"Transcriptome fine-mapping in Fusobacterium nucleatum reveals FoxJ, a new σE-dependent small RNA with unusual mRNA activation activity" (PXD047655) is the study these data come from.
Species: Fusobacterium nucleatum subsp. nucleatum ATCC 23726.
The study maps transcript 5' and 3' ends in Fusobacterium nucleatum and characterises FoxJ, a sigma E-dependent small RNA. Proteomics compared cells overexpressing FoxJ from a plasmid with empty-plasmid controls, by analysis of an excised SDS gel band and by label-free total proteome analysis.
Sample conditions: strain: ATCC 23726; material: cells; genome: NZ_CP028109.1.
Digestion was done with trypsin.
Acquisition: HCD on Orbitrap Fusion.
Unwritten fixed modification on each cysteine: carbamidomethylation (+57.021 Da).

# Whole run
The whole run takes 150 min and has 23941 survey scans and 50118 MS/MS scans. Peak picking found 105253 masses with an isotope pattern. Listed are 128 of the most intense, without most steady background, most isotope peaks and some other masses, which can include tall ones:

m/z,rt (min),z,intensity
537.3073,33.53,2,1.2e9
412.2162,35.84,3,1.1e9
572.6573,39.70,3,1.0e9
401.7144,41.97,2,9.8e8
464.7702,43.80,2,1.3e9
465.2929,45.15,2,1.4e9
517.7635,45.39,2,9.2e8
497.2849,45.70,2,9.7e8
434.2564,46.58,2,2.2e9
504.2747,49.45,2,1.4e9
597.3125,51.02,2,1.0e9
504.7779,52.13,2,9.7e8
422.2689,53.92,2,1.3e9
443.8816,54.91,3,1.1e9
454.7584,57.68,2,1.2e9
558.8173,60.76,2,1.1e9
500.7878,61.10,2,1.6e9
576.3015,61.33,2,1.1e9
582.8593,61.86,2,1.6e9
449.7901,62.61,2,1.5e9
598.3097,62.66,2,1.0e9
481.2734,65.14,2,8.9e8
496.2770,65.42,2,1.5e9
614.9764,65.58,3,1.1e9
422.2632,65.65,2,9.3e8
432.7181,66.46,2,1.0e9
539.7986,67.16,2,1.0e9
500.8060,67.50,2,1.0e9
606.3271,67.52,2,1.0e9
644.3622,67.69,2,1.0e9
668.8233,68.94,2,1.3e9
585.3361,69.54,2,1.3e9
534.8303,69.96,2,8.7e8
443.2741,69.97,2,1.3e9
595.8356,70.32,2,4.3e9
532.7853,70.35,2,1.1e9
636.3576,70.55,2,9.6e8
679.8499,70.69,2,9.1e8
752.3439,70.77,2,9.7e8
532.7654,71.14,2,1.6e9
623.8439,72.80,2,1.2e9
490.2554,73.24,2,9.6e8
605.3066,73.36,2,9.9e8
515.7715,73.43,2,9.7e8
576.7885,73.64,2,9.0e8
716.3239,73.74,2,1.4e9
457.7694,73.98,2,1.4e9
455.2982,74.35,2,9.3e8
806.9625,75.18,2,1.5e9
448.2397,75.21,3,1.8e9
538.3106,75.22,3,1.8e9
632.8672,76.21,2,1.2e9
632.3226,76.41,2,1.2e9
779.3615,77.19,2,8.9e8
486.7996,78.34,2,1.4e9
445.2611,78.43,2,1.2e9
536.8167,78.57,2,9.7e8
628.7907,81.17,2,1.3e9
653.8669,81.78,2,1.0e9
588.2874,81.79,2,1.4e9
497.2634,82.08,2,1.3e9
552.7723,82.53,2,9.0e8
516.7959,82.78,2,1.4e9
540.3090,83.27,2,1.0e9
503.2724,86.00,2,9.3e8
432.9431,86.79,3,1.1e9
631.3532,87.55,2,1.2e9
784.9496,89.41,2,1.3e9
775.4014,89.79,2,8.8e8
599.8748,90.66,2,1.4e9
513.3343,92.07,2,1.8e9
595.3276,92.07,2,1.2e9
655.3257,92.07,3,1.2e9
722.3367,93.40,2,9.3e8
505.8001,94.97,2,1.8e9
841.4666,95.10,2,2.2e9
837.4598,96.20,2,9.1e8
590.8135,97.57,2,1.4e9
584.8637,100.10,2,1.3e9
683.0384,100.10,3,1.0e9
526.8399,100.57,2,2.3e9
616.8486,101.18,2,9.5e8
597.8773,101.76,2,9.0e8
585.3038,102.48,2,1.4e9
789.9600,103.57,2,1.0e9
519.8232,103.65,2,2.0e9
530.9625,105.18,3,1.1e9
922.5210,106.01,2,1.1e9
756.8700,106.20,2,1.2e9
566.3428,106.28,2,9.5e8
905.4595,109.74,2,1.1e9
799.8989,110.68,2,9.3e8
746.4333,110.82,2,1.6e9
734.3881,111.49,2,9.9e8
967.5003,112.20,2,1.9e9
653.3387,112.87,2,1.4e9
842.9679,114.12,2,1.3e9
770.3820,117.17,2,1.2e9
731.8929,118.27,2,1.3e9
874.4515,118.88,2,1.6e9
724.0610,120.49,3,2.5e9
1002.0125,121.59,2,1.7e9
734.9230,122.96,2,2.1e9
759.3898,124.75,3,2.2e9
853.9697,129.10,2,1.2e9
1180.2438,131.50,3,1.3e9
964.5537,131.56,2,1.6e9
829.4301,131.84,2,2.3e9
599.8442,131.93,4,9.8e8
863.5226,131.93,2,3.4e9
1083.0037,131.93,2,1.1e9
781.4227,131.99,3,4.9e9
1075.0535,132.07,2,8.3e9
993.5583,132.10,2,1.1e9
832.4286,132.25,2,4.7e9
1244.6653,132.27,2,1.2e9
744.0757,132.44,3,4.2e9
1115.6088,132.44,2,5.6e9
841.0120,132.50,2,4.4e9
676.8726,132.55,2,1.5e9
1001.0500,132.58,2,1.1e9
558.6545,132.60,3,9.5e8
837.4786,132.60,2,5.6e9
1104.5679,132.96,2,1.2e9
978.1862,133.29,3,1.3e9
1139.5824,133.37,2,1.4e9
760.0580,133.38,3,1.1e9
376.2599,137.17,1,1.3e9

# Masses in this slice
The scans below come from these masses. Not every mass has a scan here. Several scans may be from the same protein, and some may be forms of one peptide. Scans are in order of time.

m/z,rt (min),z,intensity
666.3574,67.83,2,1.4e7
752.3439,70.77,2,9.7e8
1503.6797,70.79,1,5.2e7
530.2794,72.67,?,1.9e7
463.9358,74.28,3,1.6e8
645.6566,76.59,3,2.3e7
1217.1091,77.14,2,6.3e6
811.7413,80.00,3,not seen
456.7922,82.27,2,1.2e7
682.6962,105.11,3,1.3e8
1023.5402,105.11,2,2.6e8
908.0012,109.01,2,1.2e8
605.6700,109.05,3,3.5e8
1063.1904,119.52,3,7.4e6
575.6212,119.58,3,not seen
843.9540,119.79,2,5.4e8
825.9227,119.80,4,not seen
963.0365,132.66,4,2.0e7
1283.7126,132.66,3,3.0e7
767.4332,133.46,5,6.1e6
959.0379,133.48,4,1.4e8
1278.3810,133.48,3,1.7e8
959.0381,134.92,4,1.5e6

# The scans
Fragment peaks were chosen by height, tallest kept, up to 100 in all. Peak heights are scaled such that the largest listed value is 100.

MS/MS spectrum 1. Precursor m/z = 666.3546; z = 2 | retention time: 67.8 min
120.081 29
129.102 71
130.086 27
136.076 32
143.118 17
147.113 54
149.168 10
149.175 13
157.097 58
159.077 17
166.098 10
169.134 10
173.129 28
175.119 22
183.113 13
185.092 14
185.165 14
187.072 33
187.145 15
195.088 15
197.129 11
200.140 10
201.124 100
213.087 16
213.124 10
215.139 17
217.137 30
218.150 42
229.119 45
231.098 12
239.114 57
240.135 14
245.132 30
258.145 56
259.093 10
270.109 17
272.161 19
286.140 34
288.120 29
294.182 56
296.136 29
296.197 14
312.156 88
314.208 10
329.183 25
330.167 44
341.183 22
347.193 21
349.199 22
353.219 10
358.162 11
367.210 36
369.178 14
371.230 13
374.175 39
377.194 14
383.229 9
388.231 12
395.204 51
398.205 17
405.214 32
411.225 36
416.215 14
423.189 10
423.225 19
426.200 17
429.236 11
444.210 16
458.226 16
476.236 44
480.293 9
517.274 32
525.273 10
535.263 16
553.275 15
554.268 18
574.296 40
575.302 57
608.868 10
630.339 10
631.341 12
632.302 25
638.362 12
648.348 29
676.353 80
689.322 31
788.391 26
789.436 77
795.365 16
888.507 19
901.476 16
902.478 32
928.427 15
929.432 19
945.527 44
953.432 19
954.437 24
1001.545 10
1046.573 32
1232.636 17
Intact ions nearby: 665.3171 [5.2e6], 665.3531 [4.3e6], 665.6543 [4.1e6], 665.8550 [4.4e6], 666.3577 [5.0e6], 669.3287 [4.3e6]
Potential peptides:
1. VGETGVITVEEAK, near certain, 99%
Protein: Chaperonin GroEL (groEL, Q8R5X7)
Marked peaks: 129.102 = a2; 130.086 = y1-17; 147.113 = y1; 157.097 = b2; 200.140 = y2-18; 201.124 = y2-17; 218.150 = y2; 258.145 = a3; 270.109 = int GET-18; 286.140 = b3; 288.120 = int GET; 296.197 = int VIT-18; 314.208 = int VIT; 329.183 = y3-18; 330.167 = y3-17; 347.193 = y3; 358.162 = int VEE; 369.178 = b4-18; 371.230 = int TGVI; 416.215 = a5; 426.200 = b5-18; 444.210 = b5; 458.226 = y4-18; 476.236 = y4; 525.273 = b6-18; 575.302 = y5; 676.353 = y6; 789.436 = y7; 888.507 = y8; 945.527 = y9; 1046.573 = y10; 1232.636 = y12
Looks chimeric with: DLTVIVDGGGQQK/2 at m/z 665.35, with 229.119 = b2; 429.236 = b4; 517.274 = y5; 574.296 = y6; 689.322 = y7; 788.391 = y8; 901.476 = y9

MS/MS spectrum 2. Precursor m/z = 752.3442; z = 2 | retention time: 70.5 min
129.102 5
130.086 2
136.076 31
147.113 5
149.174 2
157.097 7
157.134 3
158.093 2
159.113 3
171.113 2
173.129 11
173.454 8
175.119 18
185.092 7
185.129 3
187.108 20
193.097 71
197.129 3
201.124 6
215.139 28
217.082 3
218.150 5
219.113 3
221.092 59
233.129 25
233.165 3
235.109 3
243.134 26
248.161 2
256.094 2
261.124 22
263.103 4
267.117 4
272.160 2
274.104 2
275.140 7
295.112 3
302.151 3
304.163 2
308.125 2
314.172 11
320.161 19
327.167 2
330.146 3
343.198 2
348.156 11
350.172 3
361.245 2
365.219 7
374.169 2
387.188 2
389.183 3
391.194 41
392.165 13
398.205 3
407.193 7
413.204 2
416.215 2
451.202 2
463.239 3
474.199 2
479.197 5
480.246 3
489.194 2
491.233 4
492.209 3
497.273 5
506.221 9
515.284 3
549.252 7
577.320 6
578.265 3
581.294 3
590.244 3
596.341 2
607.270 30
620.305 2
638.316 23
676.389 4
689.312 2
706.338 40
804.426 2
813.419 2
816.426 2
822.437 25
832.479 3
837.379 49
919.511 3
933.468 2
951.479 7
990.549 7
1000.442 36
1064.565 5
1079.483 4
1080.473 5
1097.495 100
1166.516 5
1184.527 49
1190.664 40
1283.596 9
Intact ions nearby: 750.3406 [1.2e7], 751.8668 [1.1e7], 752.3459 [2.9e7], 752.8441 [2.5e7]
Potential peptides:
1. GYVSPYMVTDSER, near certain, 99%
Protein: Chaperonin GroEL (groEL, Q8R5X7)
Marked peaks: 136.076 = immonium Y; 157.097 = int SP-28; 158.093 = y1-17; 159.113 = int VS-28; 173.129 = int VT-28; 175.119 = y1; 185.092 = int SP; 187.108 = int VS; 193.097 = a2; 201.124 = int VT; 217.082 = int TD; 221.092 = b2; 233.129 = int PY-28; 261.124 = int PY; 267.117 = int YM-28; 295.112 = int YM; 302.151 = b3-18; 304.163 = y2; 320.161 = b3; 330.146 = int SPY-18; 348.156 = int SPY; 350.172 = int YVS; 374.169 = y3-17; 389.183 = b4-18; 391.194 = y3; 392.165 = int PYM; 407.193 = b4; 479.197 = int SPYM; 489.194 = y4-17; 491.233 = int PYMV; 492.209 = y8-17^2+; 506.221 = y4; 549.252 = y9^2+; 590.244 = y5-17; 607.270 = y5; 689.312 = y6-17; 706.338 = y6; 837.379 = y7; 1000.442 = y8; 1079.483 = y9-18; 1080.473 = y9-17; 1097.495 = y9; 1166.516 = y10-18; 1184.527 = y10; 1283.596 = y11

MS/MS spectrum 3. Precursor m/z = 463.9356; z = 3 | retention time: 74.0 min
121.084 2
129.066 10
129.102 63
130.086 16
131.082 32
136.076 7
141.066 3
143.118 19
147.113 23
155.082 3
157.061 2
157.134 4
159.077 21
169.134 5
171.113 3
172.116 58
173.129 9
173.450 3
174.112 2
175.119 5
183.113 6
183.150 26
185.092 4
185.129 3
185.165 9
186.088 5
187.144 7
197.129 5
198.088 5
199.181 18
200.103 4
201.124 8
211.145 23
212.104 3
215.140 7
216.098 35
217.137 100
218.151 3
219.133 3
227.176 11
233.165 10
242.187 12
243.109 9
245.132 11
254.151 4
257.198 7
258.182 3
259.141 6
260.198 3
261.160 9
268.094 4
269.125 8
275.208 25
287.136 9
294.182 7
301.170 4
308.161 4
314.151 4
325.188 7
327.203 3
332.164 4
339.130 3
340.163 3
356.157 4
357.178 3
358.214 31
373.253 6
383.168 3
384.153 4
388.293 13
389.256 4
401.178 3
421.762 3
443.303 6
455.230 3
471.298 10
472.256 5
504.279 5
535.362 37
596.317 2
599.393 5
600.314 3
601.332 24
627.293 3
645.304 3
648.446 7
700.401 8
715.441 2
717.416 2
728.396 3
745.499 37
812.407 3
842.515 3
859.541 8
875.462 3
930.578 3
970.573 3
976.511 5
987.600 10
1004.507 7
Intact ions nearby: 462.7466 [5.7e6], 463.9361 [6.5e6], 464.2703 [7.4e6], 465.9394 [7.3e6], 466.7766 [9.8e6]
Potential peptides:
1. MLSAGANPIFLKK, near certain, 99%
Protein: Chaperonin GroEL (groEL, Q8R5X7)
Marked peaks: 129.102 = y1-18; 130.086 = y1-17; 147.113 = y1; 198.088 = int SAG-18; 200.103 = int AGA; 216.098 = int SAG; 217.137 = a2; 243.109 = int GAN; 245.132 = b2; 257.198 = y2-18; 258.182 = y2-17; 275.208 = y2; 287.136 = int SAGA; 314.151 = b3-18; 325.188 = int NPI; 332.164 = b3; 340.163 = int GANP; 358.214 = int PIF; 373.253 = y6^2+; 388.293 = y3; 389.256 = int FLK; 421.762 = y7-17^2+; 471.298 = int PIFL; 472.256 = int NPIF; 535.362 = y4; 599.393 = int PIFLK; 627.293 = b7-18; 645.304 = b7; 648.446 = y5; 745.499 = y6; 842.515 = y7-17; 859.541 = y7; 930.578 = y8; 970.573 = y9-17; 987.600 = y9

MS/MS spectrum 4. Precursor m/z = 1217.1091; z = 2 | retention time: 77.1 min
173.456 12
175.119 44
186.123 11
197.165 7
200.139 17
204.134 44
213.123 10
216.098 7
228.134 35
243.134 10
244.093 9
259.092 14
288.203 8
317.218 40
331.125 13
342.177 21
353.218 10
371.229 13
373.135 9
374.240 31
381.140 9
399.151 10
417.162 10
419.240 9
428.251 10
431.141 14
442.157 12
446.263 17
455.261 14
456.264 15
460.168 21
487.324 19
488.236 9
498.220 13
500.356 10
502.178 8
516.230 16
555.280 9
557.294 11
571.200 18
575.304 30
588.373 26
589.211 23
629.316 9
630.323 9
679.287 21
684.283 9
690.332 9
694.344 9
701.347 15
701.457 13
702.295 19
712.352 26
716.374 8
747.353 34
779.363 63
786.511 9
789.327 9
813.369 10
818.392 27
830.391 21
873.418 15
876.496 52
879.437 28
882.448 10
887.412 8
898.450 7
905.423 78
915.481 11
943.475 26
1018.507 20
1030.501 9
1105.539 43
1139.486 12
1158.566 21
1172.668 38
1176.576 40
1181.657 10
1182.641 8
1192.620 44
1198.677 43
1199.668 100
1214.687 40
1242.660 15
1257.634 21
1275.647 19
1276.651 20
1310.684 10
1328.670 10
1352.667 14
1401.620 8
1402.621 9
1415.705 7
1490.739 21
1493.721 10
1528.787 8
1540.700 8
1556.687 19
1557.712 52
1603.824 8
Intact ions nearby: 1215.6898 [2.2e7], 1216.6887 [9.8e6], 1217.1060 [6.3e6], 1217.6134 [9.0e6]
Potential peptides:
1. KIESNEEISQVASISAGDEEIGK, near certain, 99%
Protein: Chaperonin GroEL (groEL, Q8R5X7)
Marked peaks: 186.123 = y2-18; 204.134 = y2; 216.098 = int SAG; 244.093 = int AGD; 317.218 = y3; 331.125 = int ESN; 353.218 = b3-18; 371.229 = b3; 373.135 = int NEE; 428.251 = y4-18; 431.141 = int GDEE; 446.263 = y4; 460.168 = int ESNE; 555.280 = b5-17; 557.294 = y5-18; 575.304 = y5; 629.316 = b11^2+; 690.332 = y6; 701.347 = b6; 747.353 = y7; 813.369 = b7-17; 818.392 = y8; 830.391 = b7; 887.412 = y9-18; 905.423 = y9; 915.481 = a8; 943.475 = b8; 1018.507 = y10; 1030.501 = b9; 1105.539 = y11; 1158.566 = b10; 1176.576 = y12; 1257.634 = b11; 1275.647 = y13; 1276.651 = y13 isotope; 1328.670 = b12; 1415.705 = b13; 1490.739 = y15; 1528.787 = b14; 1603.824 = y16

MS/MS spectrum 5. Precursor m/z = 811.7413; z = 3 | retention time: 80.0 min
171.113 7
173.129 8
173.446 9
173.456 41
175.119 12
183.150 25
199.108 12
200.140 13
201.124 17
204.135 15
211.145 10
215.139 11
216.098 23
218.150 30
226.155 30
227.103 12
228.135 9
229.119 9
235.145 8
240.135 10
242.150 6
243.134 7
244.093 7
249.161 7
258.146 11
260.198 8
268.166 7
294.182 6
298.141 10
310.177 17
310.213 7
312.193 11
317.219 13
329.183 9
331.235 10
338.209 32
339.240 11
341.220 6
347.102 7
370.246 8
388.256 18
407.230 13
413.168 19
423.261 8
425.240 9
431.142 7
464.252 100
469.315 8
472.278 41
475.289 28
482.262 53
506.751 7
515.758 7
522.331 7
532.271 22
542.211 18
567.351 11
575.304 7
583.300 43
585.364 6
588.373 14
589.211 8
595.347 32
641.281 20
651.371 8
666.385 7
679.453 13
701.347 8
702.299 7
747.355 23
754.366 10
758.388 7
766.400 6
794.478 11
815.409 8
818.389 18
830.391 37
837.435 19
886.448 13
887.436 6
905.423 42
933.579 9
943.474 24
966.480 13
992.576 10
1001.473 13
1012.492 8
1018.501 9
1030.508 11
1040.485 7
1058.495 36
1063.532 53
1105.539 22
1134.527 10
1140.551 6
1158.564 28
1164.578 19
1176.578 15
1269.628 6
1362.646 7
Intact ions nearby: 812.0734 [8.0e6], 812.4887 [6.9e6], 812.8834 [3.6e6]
Same neutral mass as scan 4, at another charge, but 3 min later. Recurring here: scan 4's y3, y5, y7, y8, y9, y10, y11 and y12.
Potential peptides:
1. KIESNEEISQVASISAGDEEIGK, near certain, 98%
Protein: Chaperonin GroEL (groEL, Q8R5X7)
Marked peaks: 204.135 = y2; 317.219 = y3; 506.751 = b9-18^2+; 515.758 = b9^2+; 575.304 = y5; 701.347 = b6; 747.355 = y7; 818.389 = y8; 830.391 = b7; 905.423 = y9; 943.474 = b8; 1001.473 = y10-17; 1012.492 = b9-18; 1018.501 = y10; 1030.508 = b9; 1105.539 = y11; 1140.551 = b10-18; 1158.564 = b10; 1176.578 = y12

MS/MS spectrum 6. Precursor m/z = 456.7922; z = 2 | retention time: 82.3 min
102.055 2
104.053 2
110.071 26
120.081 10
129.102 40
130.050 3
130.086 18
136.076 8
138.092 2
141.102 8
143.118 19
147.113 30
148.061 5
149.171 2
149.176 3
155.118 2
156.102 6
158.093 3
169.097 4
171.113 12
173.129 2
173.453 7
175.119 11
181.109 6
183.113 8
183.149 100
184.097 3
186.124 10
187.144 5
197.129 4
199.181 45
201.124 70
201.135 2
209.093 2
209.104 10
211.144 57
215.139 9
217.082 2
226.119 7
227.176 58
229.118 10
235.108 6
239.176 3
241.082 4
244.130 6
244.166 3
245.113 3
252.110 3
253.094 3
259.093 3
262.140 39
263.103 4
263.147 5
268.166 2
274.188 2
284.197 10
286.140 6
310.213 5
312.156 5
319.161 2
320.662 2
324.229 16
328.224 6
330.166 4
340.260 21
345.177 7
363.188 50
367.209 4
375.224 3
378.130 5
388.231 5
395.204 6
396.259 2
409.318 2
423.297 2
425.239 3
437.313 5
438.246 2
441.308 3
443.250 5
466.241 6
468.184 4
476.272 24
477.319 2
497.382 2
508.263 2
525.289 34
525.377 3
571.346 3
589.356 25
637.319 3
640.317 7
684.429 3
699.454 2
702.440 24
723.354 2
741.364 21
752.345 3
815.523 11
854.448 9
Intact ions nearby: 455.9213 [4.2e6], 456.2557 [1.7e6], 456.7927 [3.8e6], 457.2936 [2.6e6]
Potential peptides:
1. PLILLTDK, very likely, 95%
Protein: Chaperonin GroEL (groEL, Q8R5X7)
Marked peaks: 129.102 = y1-18; 130.086 = y1-17; 147.113 = y1; 183.149 = a2; 211.144 = b2; 244.130 = y2-18; 245.113 = y2-17; 262.140 = y2; 310.213 = int LLT-18; 312.156 = int LTD-18; 324.229 = b3; 328.224 = int LLT; 330.166 = int LTD; 340.260 = int LIL; 345.177 = y3-18; 363.188 = y3; 409.318 = a4; 437.313 = b4; 441.308 = int ILLT; 443.250 = int LLTD; 476.272 = y4; 571.346 = y5-18; 589.356 = y5; 684.429 = y6-18; 702.440 = y6; 815.523 = y7

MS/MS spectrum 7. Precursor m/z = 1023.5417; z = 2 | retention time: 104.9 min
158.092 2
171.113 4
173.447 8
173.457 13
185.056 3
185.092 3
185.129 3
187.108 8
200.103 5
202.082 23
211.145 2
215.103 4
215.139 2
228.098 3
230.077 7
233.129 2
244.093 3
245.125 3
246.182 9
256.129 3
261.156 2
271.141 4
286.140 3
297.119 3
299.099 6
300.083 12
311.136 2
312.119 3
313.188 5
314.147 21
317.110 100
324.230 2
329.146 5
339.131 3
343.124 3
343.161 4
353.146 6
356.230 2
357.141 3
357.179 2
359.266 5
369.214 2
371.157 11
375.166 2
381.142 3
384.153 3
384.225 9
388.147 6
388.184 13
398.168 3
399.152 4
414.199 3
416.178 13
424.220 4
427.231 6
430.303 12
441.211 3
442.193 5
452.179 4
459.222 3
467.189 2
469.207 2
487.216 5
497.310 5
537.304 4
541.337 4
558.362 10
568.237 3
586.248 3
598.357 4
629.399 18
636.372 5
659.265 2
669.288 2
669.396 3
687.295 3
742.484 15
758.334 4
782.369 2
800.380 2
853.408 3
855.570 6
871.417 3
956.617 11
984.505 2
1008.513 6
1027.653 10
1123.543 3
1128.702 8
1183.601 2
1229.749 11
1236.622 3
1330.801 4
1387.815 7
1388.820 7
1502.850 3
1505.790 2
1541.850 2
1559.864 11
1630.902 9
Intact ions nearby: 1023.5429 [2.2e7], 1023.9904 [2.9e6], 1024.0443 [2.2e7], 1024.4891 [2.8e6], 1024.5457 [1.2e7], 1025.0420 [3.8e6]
Potential peptides:
1. SNDVAGDGTTTATILAQAIVK, near certain, 99%
Protein: Chaperonin GroEL (groEL, Q8R5X7)
Marked peaks: 171.113 = int VA; 185.056 = b2-17; 185.129 = int LA; 187.108 = int DV-28; 200.103 = int AQ; 202.082 = b2; 215.103 = int DV; 215.139 = int TI; 230.077 = int ND; 244.093 = int AGD; 246.182 = y2; 271.141 = int AQA; 286.140 = int DVA; 299.099 = b3-18; 300.083 = b3-17; 313.188 = int LAQ; 317.110 = b3; 329.146 = int NDV; 343.161 = int DVAG; 359.266 = y3; 384.225 = int LAQA; 388.184 = a4; 398.168 = b4-18; 399.152 = b4-17; 416.178 = b4; 430.303 = y4; 459.222 = a5; 469.207 = b5-18; 487.216 = b5; 541.337 = y5-17; 558.362 = y5; 629.399 = y6; 659.265 = b7; 742.484 = y7; 855.570 = y8; 956.617 = y9; 1027.653 = y10; 1128.702 = y11; 1229.749 = y12; 1330.801 = y13; 1387.815 = y14; 1388.820 = y14 isotope; 1502.850 = y15; 1541.850 = y16-18; 1559.864 = y16; 1630.902 = y17

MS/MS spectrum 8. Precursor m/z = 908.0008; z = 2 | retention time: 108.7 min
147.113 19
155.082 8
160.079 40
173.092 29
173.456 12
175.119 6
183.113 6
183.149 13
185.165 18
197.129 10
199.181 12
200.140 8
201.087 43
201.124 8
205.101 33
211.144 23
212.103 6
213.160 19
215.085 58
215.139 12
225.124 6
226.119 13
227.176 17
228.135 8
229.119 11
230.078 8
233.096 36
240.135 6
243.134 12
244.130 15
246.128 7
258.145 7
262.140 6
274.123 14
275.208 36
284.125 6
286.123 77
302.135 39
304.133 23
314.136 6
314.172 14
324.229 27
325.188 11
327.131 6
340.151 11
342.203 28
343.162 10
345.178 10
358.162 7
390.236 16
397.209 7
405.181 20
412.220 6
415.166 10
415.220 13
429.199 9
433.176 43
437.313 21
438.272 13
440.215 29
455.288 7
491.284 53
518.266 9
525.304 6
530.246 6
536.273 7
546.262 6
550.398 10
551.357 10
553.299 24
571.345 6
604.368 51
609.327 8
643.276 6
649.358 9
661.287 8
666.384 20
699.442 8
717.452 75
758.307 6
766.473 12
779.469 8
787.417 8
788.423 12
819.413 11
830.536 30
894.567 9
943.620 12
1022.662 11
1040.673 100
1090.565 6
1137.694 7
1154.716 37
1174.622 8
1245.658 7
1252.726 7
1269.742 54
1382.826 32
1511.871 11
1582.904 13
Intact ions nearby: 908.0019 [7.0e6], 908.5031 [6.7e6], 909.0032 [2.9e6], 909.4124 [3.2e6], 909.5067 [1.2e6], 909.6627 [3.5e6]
Potential peptides:
1. MTAELDNPLILLTDKK, near certain, 99%
Protein: Chaperonin GroEL (groEL, Q8R5X7)
Marked peaks: 147.113 = y1; 155.082 = int TA-18; 173.092 = int TA; 183.149 = int PL-28; 197.129 = int LT-18; 199.181 = int LI-28; 201.087 = int AE; 201.124 = int LD-28; 205.101 = a2; 211.144 = int PL; 212.103 = int NP; 215.085 = b2-18; 215.139 = int LT; 225.124 = int EL-18; 227.176 = int LI; 229.119 = int LD; 230.078 = int DN; 233.096 = b2; 243.134 = int EL; 244.130 = int DK; 275.208 = y2; 284.125 = int TAE-18; 286.123 = b3-18; 302.135 = int TAE; 304.133 = b3; 314.172 = int AEL; 324.229 = int PLI; 325.188 = int NPL; 327.131 = int DNP; 340.151 = int ELD-18; 343.162 = int LDN; 345.178 = int TDK; 358.162 = int ELD; 390.236 = y3; 405.181 = a4; 415.166 = b4-18; 415.220 = int TAEL; 429.199 = int AELD; 433.176 = b4; 437.313 = int PLIL; 438.272 = int NPLI; 440.215 = int LDNP; 491.284 = y4; 518.266 = a5; 546.262 = b5; 550.398 = int PLILL; 604.368 = y5; 643.276 = b6-18; 661.287 = b6; 699.442 = y6-18; 717.452 = y6; 758.307 = b7-17; 830.536 = y7; 943.620 = y8; 1022.662 = y9-18; 1040.673 = y9; 1137.694 = y10-17; 1154.716 = y10; 1252.726 = y11-17; 1269.742 = y11; 1382.826 = y12; 1511.871 = y13; 1582.904 = y14

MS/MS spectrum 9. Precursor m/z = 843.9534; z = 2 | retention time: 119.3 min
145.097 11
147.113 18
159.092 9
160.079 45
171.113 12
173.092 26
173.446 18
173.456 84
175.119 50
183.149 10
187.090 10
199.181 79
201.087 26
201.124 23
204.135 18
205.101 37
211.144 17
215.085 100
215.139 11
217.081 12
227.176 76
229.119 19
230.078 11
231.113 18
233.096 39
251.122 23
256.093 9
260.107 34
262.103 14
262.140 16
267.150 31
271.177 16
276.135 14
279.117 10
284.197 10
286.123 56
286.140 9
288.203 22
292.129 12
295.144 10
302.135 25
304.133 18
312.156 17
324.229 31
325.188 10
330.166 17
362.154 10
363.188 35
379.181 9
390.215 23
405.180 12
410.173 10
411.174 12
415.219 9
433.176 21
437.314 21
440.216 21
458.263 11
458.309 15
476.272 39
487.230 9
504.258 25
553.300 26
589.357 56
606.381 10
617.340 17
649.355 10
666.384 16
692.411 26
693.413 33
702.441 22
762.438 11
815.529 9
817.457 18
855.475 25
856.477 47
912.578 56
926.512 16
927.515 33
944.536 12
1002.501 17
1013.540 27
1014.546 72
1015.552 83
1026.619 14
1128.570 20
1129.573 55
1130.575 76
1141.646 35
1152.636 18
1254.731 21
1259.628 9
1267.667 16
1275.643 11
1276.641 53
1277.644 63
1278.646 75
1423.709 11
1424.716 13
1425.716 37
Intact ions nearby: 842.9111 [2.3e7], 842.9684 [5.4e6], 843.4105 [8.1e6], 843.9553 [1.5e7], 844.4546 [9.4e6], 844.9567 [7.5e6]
Against scan 8, the neutral mass is about 128.09 Da lighter. Recurring here: that scan's b2, b3, b4 and y1. Moved by the same mass: scan 8's y3 to 262.140 (y2 here), y4 to 363.188 (y3 here), y5 to 476.272 (y4 here), y6 to 589.357 (y5 here), y7 to 702.441 (y6 here).
Potential peptides:
1. MTAELDNPLILLTDK, near certain, 99%
Protein: Chaperonin GroEL (groEL, Q8R5X7)
Marked peaks: 147.113 = y1; 205.101 = a2; 215.085 = b2-18; 233.096 = b2; 262.140 = y2; 276.135 = a3; 286.123 = b3-18; 302.135 = int TAE; 304.133 = b3; 312.156 = int LTD-18; 324.229 = int PLI; 325.188 = int NPL; 330.166 = int LTD; 363.188 = y3; 405.180 = a4; 415.219 = int TAEL; 433.176 = b4; 437.314 = int PLIL; 440.216 = int LDNP; 458.263 = y4-18; 476.272 = y4; 589.357 = y5; 702.441 = y6; 815.529 = y7; 912.578 = y8; 1026.619 = y9; 1141.646 = y10; 1254.731 = y11
Looks chimeric with: ILLDGENLSIINWGK/2 at m/z 842.97, with 204.135 = y2; 227.176 = b2; 390.215 = y3; 504.258 = y4; 617.340 = y5; 817.457 = y7

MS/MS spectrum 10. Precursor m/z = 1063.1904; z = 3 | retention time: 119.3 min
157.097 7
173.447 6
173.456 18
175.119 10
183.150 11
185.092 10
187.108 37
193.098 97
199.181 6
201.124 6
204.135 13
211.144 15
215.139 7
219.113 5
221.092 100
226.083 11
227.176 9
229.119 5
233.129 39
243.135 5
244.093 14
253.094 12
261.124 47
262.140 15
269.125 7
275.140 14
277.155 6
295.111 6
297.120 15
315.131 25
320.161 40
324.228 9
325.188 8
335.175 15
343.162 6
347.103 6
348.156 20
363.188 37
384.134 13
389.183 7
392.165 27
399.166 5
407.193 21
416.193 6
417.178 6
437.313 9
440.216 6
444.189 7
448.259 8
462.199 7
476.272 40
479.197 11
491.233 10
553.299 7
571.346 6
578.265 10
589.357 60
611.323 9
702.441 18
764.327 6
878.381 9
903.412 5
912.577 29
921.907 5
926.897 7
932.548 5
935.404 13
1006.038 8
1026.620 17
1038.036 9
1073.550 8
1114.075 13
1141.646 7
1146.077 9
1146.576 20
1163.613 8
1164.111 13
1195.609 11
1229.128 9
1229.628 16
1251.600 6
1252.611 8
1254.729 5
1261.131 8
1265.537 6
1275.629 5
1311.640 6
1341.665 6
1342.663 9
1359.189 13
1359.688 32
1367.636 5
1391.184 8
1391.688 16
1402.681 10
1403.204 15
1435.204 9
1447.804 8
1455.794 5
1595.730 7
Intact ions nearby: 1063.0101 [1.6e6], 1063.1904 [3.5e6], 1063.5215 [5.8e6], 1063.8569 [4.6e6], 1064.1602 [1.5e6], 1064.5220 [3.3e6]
Compared with scan 9, this peptide measures about 1500.66 Da heavier. Shared peaks include that scan's y3, y4, y5, y6, y8, y9, y10 and y11.
Potential peptides:
1. GYVSPYMVTDSERM(+15.99)TAELDNPLILLTDK, near certain, 99%
Protein: Chaperonin GroEL (groEL, Q8R5X7)
Marked peaks: 193.098 = a2; 221.092 = b2; 262.140 = y2; 320.161 = b3; 324.228 = int PLI; 325.188 = int NPL; 343.162 = int LDN; 348.156 = int SPY; 363.188 = y3; 389.183 = b4-18; 392.165 = int PYM; 407.193 = b4; 437.313 = int PLIL; 440.216 = int LDNP; 476.272 = y4; 479.197 = int SPYM; 491.233 = int PYMV; 571.346 = y5-18; 589.357 = y5; 702.441 = y6; 912.577 = y8; 1006.038 = y18-64^2+; 1026.620 = y9; 1038.036 = y18^2+; 1114.075 = y20-64^2+; 1141.646 = y10; 1146.077 = y20^2+; 1146.576 = y20^2+ isotope; 1163.613 = y21-64^2+; 1164.111 = y21-64^2+ isotope; 1195.609 = y21^2+; 1229.128 = y22-64^2+; 1229.628 = y22-64^2+ isotope; 1252.611 = y22-17^2+; 1254.729 = y11; 1261.131 = y22^2+; 1342.663 = y23^2+; 1359.189 = y24-64^2+; 1359.688 = y24-64^2+ isotope; 1391.184 = y24^2+; 1391.688 = y24^2+ isotope

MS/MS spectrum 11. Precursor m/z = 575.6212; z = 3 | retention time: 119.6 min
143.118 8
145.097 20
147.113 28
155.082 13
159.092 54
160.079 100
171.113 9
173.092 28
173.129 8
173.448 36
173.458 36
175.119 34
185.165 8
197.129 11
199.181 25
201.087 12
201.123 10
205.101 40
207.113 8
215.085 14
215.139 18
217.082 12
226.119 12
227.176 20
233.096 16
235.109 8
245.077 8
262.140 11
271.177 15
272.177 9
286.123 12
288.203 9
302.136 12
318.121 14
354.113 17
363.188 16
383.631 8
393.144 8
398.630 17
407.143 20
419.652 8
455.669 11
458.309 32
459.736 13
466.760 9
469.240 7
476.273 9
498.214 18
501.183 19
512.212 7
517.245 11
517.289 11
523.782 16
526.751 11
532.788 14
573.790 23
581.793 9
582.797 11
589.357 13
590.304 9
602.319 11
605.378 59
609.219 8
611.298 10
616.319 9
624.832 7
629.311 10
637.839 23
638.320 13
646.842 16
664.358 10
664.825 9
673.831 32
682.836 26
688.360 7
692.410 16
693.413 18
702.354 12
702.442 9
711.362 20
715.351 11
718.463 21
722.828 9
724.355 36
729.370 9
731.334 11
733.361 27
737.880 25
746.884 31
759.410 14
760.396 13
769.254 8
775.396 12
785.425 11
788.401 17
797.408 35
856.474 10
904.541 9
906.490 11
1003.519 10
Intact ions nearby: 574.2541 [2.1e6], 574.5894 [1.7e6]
Against scan 9, this peptide measures about 37.95 Da heavier. Shared peaks include that scan's b2, y1, y2, y3, y4, y5 and y6.
Potential peptides:
1. MTAELDNPLILLTDK and a calcium ion in place of two protons (+37.947 Da), position not fixed by the fragments, very likely, 90%
Protein: Chaperonin GroEL (groEL, Q8R5X7)
Marked peaks: 147.113 = y1; 173.092 = y3-18^2+; 205.101 = a2; 215.085 = b2-18; 233.096 = b2; 262.140 = y2; 286.123 = b3-18; 302.136 = int TAE; 363.188 = y3; 476.273 = y4; 581.793 = y10-17^2+; 589.357 = y5; 590.304 = y10^2+; 637.839 = y11-18^2+; 646.842 = y11^2+; 702.354 = y12-18^2+; 702.442 = y6; 711.362 = y12^2+; 737.880 = y13-18^2+; 746.884 = y13^2+; 788.401 = y14-18^2+; 797.408 = y14^2+

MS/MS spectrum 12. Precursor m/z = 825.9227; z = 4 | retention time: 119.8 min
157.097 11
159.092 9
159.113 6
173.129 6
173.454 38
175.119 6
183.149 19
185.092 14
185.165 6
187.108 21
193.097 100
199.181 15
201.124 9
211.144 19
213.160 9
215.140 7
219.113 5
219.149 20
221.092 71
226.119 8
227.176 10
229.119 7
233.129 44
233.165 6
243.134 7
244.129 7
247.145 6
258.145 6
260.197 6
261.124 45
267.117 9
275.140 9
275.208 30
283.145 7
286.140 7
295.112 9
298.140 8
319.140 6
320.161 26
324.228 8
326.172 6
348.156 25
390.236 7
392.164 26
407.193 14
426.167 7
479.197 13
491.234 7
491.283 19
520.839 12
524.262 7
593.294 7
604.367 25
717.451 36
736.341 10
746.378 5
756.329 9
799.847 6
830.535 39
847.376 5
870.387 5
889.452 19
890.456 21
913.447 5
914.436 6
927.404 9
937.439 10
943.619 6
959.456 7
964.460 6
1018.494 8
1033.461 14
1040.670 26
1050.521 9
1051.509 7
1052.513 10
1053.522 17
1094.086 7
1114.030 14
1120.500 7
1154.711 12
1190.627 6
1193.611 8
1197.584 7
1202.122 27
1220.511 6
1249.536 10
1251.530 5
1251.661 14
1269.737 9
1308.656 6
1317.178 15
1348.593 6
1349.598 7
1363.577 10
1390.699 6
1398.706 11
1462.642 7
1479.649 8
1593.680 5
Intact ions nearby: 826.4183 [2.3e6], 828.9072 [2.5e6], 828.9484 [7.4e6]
Potential peptides:
1. GYVSPYMVTDSERMTAELDNPLILLTDKK at M+1, near certain, 99%
Protein: Chaperonin GroEL (groEL, Q8R5X7)
Marked peaks: 157.097 = int SP-28; 173.129 = int VT-28; 183.149 = int PL-28; 185.092 = int SP; 187.108 = y3-17^2+; 193.097 = a2; 199.181 = int LI-28; 201.124 = int VT; 211.144 = int PL; 215.140 = int LT; 221.092 = b2; 227.176 = int LI; 229.119 = int LD; 233.129 = int PY-28; 243.134 = int EL; 244.129 = int DK; 261.124 = int PY; 267.117 = int YM-28; 275.208 = y2; 295.112 = int YM; 320.161 = b3; 324.228 = int PLI; 348.156 = int SPY; 390.236 = y3; 392.164 = int PYM; 407.193 = b4; 479.197 = int SPYM; 491.234 = int PYMV; 491.283 = y4; 520.839 = y9^2+; 604.367 = y5; 717.451 = y6; 799.847 = b14-18^2+; 830.535 = y7; 943.619 = y8; 1040.670 = y9; 1094.086 = y19^2+; 1154.711 = y10; 1193.611 = y21-17^2+; 1202.122 = y21^2+; 1251.661 = y22^2+; 1269.737 = y11; 1308.656 = y23-17^2+; 1317.178 = y23^2+; 1398.706 = y24^2+

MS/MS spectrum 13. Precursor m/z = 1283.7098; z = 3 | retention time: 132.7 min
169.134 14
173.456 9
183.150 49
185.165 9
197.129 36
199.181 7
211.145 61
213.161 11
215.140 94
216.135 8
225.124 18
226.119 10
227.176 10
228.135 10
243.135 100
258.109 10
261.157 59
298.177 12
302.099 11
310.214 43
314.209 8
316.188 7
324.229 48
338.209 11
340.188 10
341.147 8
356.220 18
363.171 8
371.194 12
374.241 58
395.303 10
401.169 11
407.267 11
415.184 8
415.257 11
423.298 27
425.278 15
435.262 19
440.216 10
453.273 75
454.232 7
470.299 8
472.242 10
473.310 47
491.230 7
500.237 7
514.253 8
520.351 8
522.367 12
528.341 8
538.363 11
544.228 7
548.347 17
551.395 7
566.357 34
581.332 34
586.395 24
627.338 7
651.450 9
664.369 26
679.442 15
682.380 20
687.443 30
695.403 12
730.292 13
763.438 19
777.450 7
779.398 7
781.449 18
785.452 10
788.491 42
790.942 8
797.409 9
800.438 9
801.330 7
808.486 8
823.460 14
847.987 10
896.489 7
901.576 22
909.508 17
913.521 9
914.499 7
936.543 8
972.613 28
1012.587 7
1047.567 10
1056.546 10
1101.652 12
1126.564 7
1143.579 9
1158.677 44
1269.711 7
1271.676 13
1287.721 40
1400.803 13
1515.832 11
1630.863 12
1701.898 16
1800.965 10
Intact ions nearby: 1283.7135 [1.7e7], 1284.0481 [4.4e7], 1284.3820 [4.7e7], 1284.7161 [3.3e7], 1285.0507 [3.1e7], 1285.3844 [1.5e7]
Potential peptides:
1. ELLPLLEQTVQM(+15.99)SKPVLIVADDIEGEALTTLVINK, near certain, 99%
Protein: Chaperonin GroEL (groEL, Q8R5X7)
Marked peaks: 169.134 = int PV-28; 183.150 = int LP-28; 185.165 = int VL-28; 197.129 = int PV; 199.181 = int LL-28; 211.145 = int LP; 213.161 = int VL; 215.140 = a2; 216.135 = int SK; 225.124 = b2-18; 227.176 = int LL; 228.135 = int VQ; 243.135 = b2; 258.109 = int EQ; 261.157 = y2; 298.177 = int LTT-18; 302.099 = int ADD; 310.214 = int PVL; 314.209 = int TLV; 316.188 = int LTT; 324.229 = int LLP; 338.209 = b3-18; 356.220 = b3; 363.171 = int M(+15.99)SK; 371.194 = int LEQ; 374.241 = y3; 401.169 = int VADD; 415.184 = int ADDI; 415.257 = int TTLV; 423.298 = int PVLI; 425.278 = a4; 435.262 = b4-18; 453.273 = b4; 472.242 = int LEQT; 473.310 = y4; 491.230 = int QM(+15.99)SK; 522.367 = int PVLIV; 538.363 = a5; 548.347 = b5-18; 566.357 = b5; 581.332 = int PLLEQ; 586.395 = y5; 651.450 = a6; 679.442 = b6; 682.380 = int PLLEQT; 687.443 = y6; 788.491 = y7; 808.486 = b7; 901.576 = y8; 936.543 = b8; 972.613 = y9; 1101.652 = y10; 1158.677 = y11; 1269.711 = y12-18; 1287.721 = y12; 1400.803 = y13; 1515.832 = y14; 1630.863 = y15; 1701.898 = y16; 1800.965 = y17

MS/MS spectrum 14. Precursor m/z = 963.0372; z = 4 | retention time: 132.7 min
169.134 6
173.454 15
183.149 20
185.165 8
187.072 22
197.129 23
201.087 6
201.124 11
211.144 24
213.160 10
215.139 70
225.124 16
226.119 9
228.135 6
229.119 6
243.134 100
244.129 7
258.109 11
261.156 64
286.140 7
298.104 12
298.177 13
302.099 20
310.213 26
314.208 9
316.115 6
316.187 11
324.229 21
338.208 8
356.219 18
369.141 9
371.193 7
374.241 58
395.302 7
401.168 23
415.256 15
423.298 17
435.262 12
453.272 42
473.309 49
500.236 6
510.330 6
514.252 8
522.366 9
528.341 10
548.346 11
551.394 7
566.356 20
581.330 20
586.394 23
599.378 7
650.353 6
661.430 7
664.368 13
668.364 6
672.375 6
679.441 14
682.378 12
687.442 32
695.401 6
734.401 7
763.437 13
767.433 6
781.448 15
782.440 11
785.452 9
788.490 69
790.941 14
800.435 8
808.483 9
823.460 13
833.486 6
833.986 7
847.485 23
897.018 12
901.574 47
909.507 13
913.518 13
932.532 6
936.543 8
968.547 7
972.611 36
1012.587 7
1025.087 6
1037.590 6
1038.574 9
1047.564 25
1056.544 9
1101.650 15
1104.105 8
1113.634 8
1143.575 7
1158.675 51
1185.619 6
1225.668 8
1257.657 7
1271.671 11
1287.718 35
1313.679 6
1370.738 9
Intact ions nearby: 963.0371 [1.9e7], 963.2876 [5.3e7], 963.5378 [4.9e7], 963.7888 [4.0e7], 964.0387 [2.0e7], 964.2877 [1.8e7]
The same neutral mass as scan 13, in a different charge state and at about the same time. Recurring here: that scan's y5, y6, y7, y8, y9, y10, y11 and y12.
Potential peptides:
1. ELLPLLEQTVQM(+15.99)SKPVLIVADDIEGEALTTLVINK, near certain, 99%
Protein: Chaperonin GroEL (groEL, Q8R5X7)
Marked peaks: 169.134 = int PV-28; 183.149 = int LP-28; 185.165 = int VL-28; 187.072 = int AD; 197.129 = int PV; 201.087 = int EA; 201.124 = int TV; 211.144 = int LP; 213.160 = int VL; 215.139 = a2; 225.124 = b2-18; 228.135 = int VQ; 229.119 = int DI; 243.134 = b2; 244.129 = y2-17; 258.109 = int EQ; 261.156 = y2; 286.140 = int VAD; 298.104 = int EGE-18; 298.177 = int LTT-18; 302.099 = int ADD; 310.213 = int PVL; 314.208 = int TLV; 316.115 = int EGE; 316.187 = int LTT; 324.229 = int LLP; 338.208 = b3-18; 356.219 = b3; 371.193 = int LEQ; 374.241 = y3; 401.168 = int VADD; 415.256 = int TTLV; 423.298 = int PVLI; 435.262 = b4-18; 453.272 = b4; 473.309 = y4; 522.366 = int PVLIV; 548.346 = b5-18; 566.356 = b5; 581.330 = int PLLEQ; 586.394 = y5; 661.430 = b6-18; 679.441 = b6; 682.378 = int PLLEQT; 687.442 = y6; 788.490 = y7; 808.483 = b7; 901.574 = y8; 936.543 = b8; 968.547 = b17^2+; 972.611 = y9; 1025.087 = b18^2+; 1037.590 = b9; 1101.650 = y10; 1158.675 = y11; 1287.718 = y12

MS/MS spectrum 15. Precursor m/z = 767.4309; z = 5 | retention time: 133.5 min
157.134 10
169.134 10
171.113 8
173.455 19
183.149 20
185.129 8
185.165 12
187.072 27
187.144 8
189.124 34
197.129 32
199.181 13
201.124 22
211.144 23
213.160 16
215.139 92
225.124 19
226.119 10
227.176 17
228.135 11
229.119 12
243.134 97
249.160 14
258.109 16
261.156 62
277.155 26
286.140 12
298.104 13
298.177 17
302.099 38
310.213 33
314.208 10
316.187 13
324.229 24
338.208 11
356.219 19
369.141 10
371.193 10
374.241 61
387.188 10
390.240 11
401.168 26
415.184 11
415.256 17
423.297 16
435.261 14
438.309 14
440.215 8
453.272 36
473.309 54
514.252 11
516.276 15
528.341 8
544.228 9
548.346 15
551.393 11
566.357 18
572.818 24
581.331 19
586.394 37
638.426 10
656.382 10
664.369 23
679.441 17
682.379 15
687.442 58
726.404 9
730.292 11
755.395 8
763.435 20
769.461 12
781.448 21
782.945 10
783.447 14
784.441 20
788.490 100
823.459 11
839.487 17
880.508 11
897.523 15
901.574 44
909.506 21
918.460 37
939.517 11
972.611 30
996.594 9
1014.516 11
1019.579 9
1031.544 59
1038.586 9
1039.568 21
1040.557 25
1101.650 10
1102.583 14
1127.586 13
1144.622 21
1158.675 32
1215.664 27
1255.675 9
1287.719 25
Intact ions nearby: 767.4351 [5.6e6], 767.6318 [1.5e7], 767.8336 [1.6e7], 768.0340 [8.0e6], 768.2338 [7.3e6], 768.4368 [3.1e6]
Compared with scan 13, the neutral mass is about 15.99 Da lighter. Recurring here: scan 13's y5, y6, y7, y8, y9, y10, y11 and y12.
Potential peptides:
1. ELLPLLEQTVQMSKPVLIVADDIEGEALTTLVINK, near certain, 98%
Protein: Chaperonin GroEL (groEL, Q8R5X7)
Marked peaks: 157.134 = int AL-28; 169.134 = int PV-28; 171.113 = int VA; 183.149 = int LP-28; 185.129 = int AL; 185.165 = int VL-28; 187.072 = int AD; 197.129 = int PV; 199.181 = int LL-28; 201.124 = int TV; 211.144 = int LP; 213.160 = int VL; 215.139 = a2; 225.124 = b2-18; 227.176 = int LL; 228.135 = int VQ; 229.119 = int DI; 243.134 = b2; 258.109 = int EQ; 261.156 = y2; 286.140 = int VAD; 298.177 = int LTT-18; 302.099 = int ADD; 310.213 = int PVL; 314.208 = int TLV; 316.187 = int LTT; 324.229 = int LLP; 338.208 = b3-18; 356.219 = b3; 371.193 = int LEQ; 374.241 = y3; 401.168 = int VADD; 415.184 = int ADDI; 415.256 = int TTLV; 423.297 = int PVLI; 435.261 = b4-18; 438.309 = int KPVL; 453.272 = b4; 473.309 = y4; 548.346 = b5-18; 566.357 = b5; 581.331 = int PLLEQ; 586.394 = y5; 679.441 = b6; 682.379 = int PLLEQT; 687.442 = y6; 788.490 = y7; 901.574 = y8; 972.611 = y9; 1019.579 = b9-18; 1101.650 = y10; 1158.675 = y11; 1287.719 = y12

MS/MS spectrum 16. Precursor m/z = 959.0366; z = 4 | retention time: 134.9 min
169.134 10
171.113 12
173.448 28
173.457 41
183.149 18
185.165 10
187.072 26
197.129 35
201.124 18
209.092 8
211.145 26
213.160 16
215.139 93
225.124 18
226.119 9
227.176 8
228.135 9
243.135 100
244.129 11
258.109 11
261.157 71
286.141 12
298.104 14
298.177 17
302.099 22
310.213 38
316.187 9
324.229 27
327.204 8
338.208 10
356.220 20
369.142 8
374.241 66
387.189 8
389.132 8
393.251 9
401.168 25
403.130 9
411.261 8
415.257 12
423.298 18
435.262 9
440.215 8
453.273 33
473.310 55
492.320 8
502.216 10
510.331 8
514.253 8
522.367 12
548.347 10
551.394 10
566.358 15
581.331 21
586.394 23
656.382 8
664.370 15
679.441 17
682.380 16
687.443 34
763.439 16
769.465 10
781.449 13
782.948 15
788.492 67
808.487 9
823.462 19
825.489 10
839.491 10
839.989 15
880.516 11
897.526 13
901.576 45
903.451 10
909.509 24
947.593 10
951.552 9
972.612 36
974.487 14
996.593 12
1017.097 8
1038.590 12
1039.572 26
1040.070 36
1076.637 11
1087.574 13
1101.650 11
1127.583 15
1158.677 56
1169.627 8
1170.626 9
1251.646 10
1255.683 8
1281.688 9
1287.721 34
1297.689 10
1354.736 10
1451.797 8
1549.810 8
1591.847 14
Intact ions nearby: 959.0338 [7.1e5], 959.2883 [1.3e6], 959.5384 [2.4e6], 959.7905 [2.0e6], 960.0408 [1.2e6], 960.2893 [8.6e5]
The same neutral mass as scan 15, in a different charge state. Recurring here: scan 15's y5, y6, y7, y8, y9, y10, y11 and y12.
Potential peptides:
1. ELLPLLEQTVQMSKPVLIVADDIEGEALTTLVINK, near certain, 99%
Protein: Chaperonin GroEL (groEL, Q8R5X7)
Marked peaks: 169.134 = int PV-28; 171.113 = int VA; 183.149 = int LP-28; 185.165 = int VL-28; 187.072 = int AD; 197.129 = int PV; 201.124 = int TV; 211.145 = int LP; 213.160 = int VL; 215.139 = a2; 225.124 = b2-18; 227.176 = int LL; 228.135 = int VQ; 243.135 = b2; 244.129 = y2-17; 258.109 = int EQ; 261.157 = y2; 286.141 = int VAD; 298.177 = int LTT-18; 302.099 = int ADD; 310.213 = int PVL; 316.187 = int LTT; 324.229 = int LLP; 327.204 = int VIN; 338.208 = b3-18; 356.220 = b3; 374.241 = y3; 401.168 = int VADD; 415.257 = int TTLV; 423.298 = int PVLI; 435.262 = b4-18; 453.273 = b4; 473.310 = y4; 522.367 = int PVLIV; 548.347 = b5-18; 566.358 = b5; 581.331 = int PLLEQ; 586.394 = y5; 679.441 = b6; 682.380 = int PLLEQT; 687.443 = y6; 788.492 = y7; 808.487 = b7; 901.576 = y8; 951.552 = b17-18^2+; 972.612 = y9; 1017.097 = b18^2+; 1101.650 = y10; 1158.677 = y11; 1287.721 = y12

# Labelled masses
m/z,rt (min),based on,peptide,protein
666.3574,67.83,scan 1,VGETGVITVEEAK,groEL
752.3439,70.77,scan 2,GYVSPYMVTDSER,groEL
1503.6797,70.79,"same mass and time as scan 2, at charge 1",GYVSPYMVTDSER,groEL
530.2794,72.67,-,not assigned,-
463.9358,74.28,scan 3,MLSAGANPIFLKK,groEL
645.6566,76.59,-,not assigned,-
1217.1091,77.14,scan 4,KIESNEEISQVASISAGDEEIGK,groEL
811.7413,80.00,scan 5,KIESNEEISQVASISAGDEEIGK,groEL
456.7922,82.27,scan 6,PLILLTDK,groEL
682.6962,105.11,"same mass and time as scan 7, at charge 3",SNDVAGDGTTTATILAQAIVK,groEL
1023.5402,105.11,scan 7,SNDVAGDGTTTATILAQAIVK,groEL
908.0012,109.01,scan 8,MTAELDNPLILLTDKK,groEL
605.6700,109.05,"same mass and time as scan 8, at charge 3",MTAELDNPLILLTDKK,groEL
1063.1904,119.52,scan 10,GYVSPYMVTDSERM(+15.99)TAELDNPLILLTDK,groEL
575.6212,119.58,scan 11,MTAELDNPLILLTDK + a calcium ion in place of two protons (+37.947 Da) (site open),groEL
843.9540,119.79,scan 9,MTAELDNPLILLTDK,groEL
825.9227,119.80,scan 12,GYVSPYMVTDSERMTAELDNPLILLTDKK at M+1,groEL
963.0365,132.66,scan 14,ELLPLLEQTVQM(+15.99)SKPVLIVADDIEGEALTTLVINK,groEL
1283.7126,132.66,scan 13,ELLPLLEQTVQM(+15.99)SKPVLIVADDIEGEALTTLVINK,groEL
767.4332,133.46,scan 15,ELLPLLEQTVQMSKPVLIVADDIEGEALTTLVINK,groEL
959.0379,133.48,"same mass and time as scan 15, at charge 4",ELLPLLEQTVQMSKPVLIVADDIEGEALTTLVINK,groEL
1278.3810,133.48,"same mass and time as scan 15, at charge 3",ELLPLLEQTVQMSKPVLIVADDIEGEALTTLVINK,groEL
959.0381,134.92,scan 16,ELLPLLEQTVQMSKPVLIVADDIEGEALTTLVINK,groEL

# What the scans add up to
- Scans 1, 2, 3, 4, 5, 6, 7, 8, 9, 10, 11, 12, 13, 14, 15 and 16: 11 peptides of Chaperonin GroEL (groEL, Q8R5X7). These scans cover residues 80-100, 105-117, 136-158, 167-179, 196-224 and 230-264 of its 539 residues.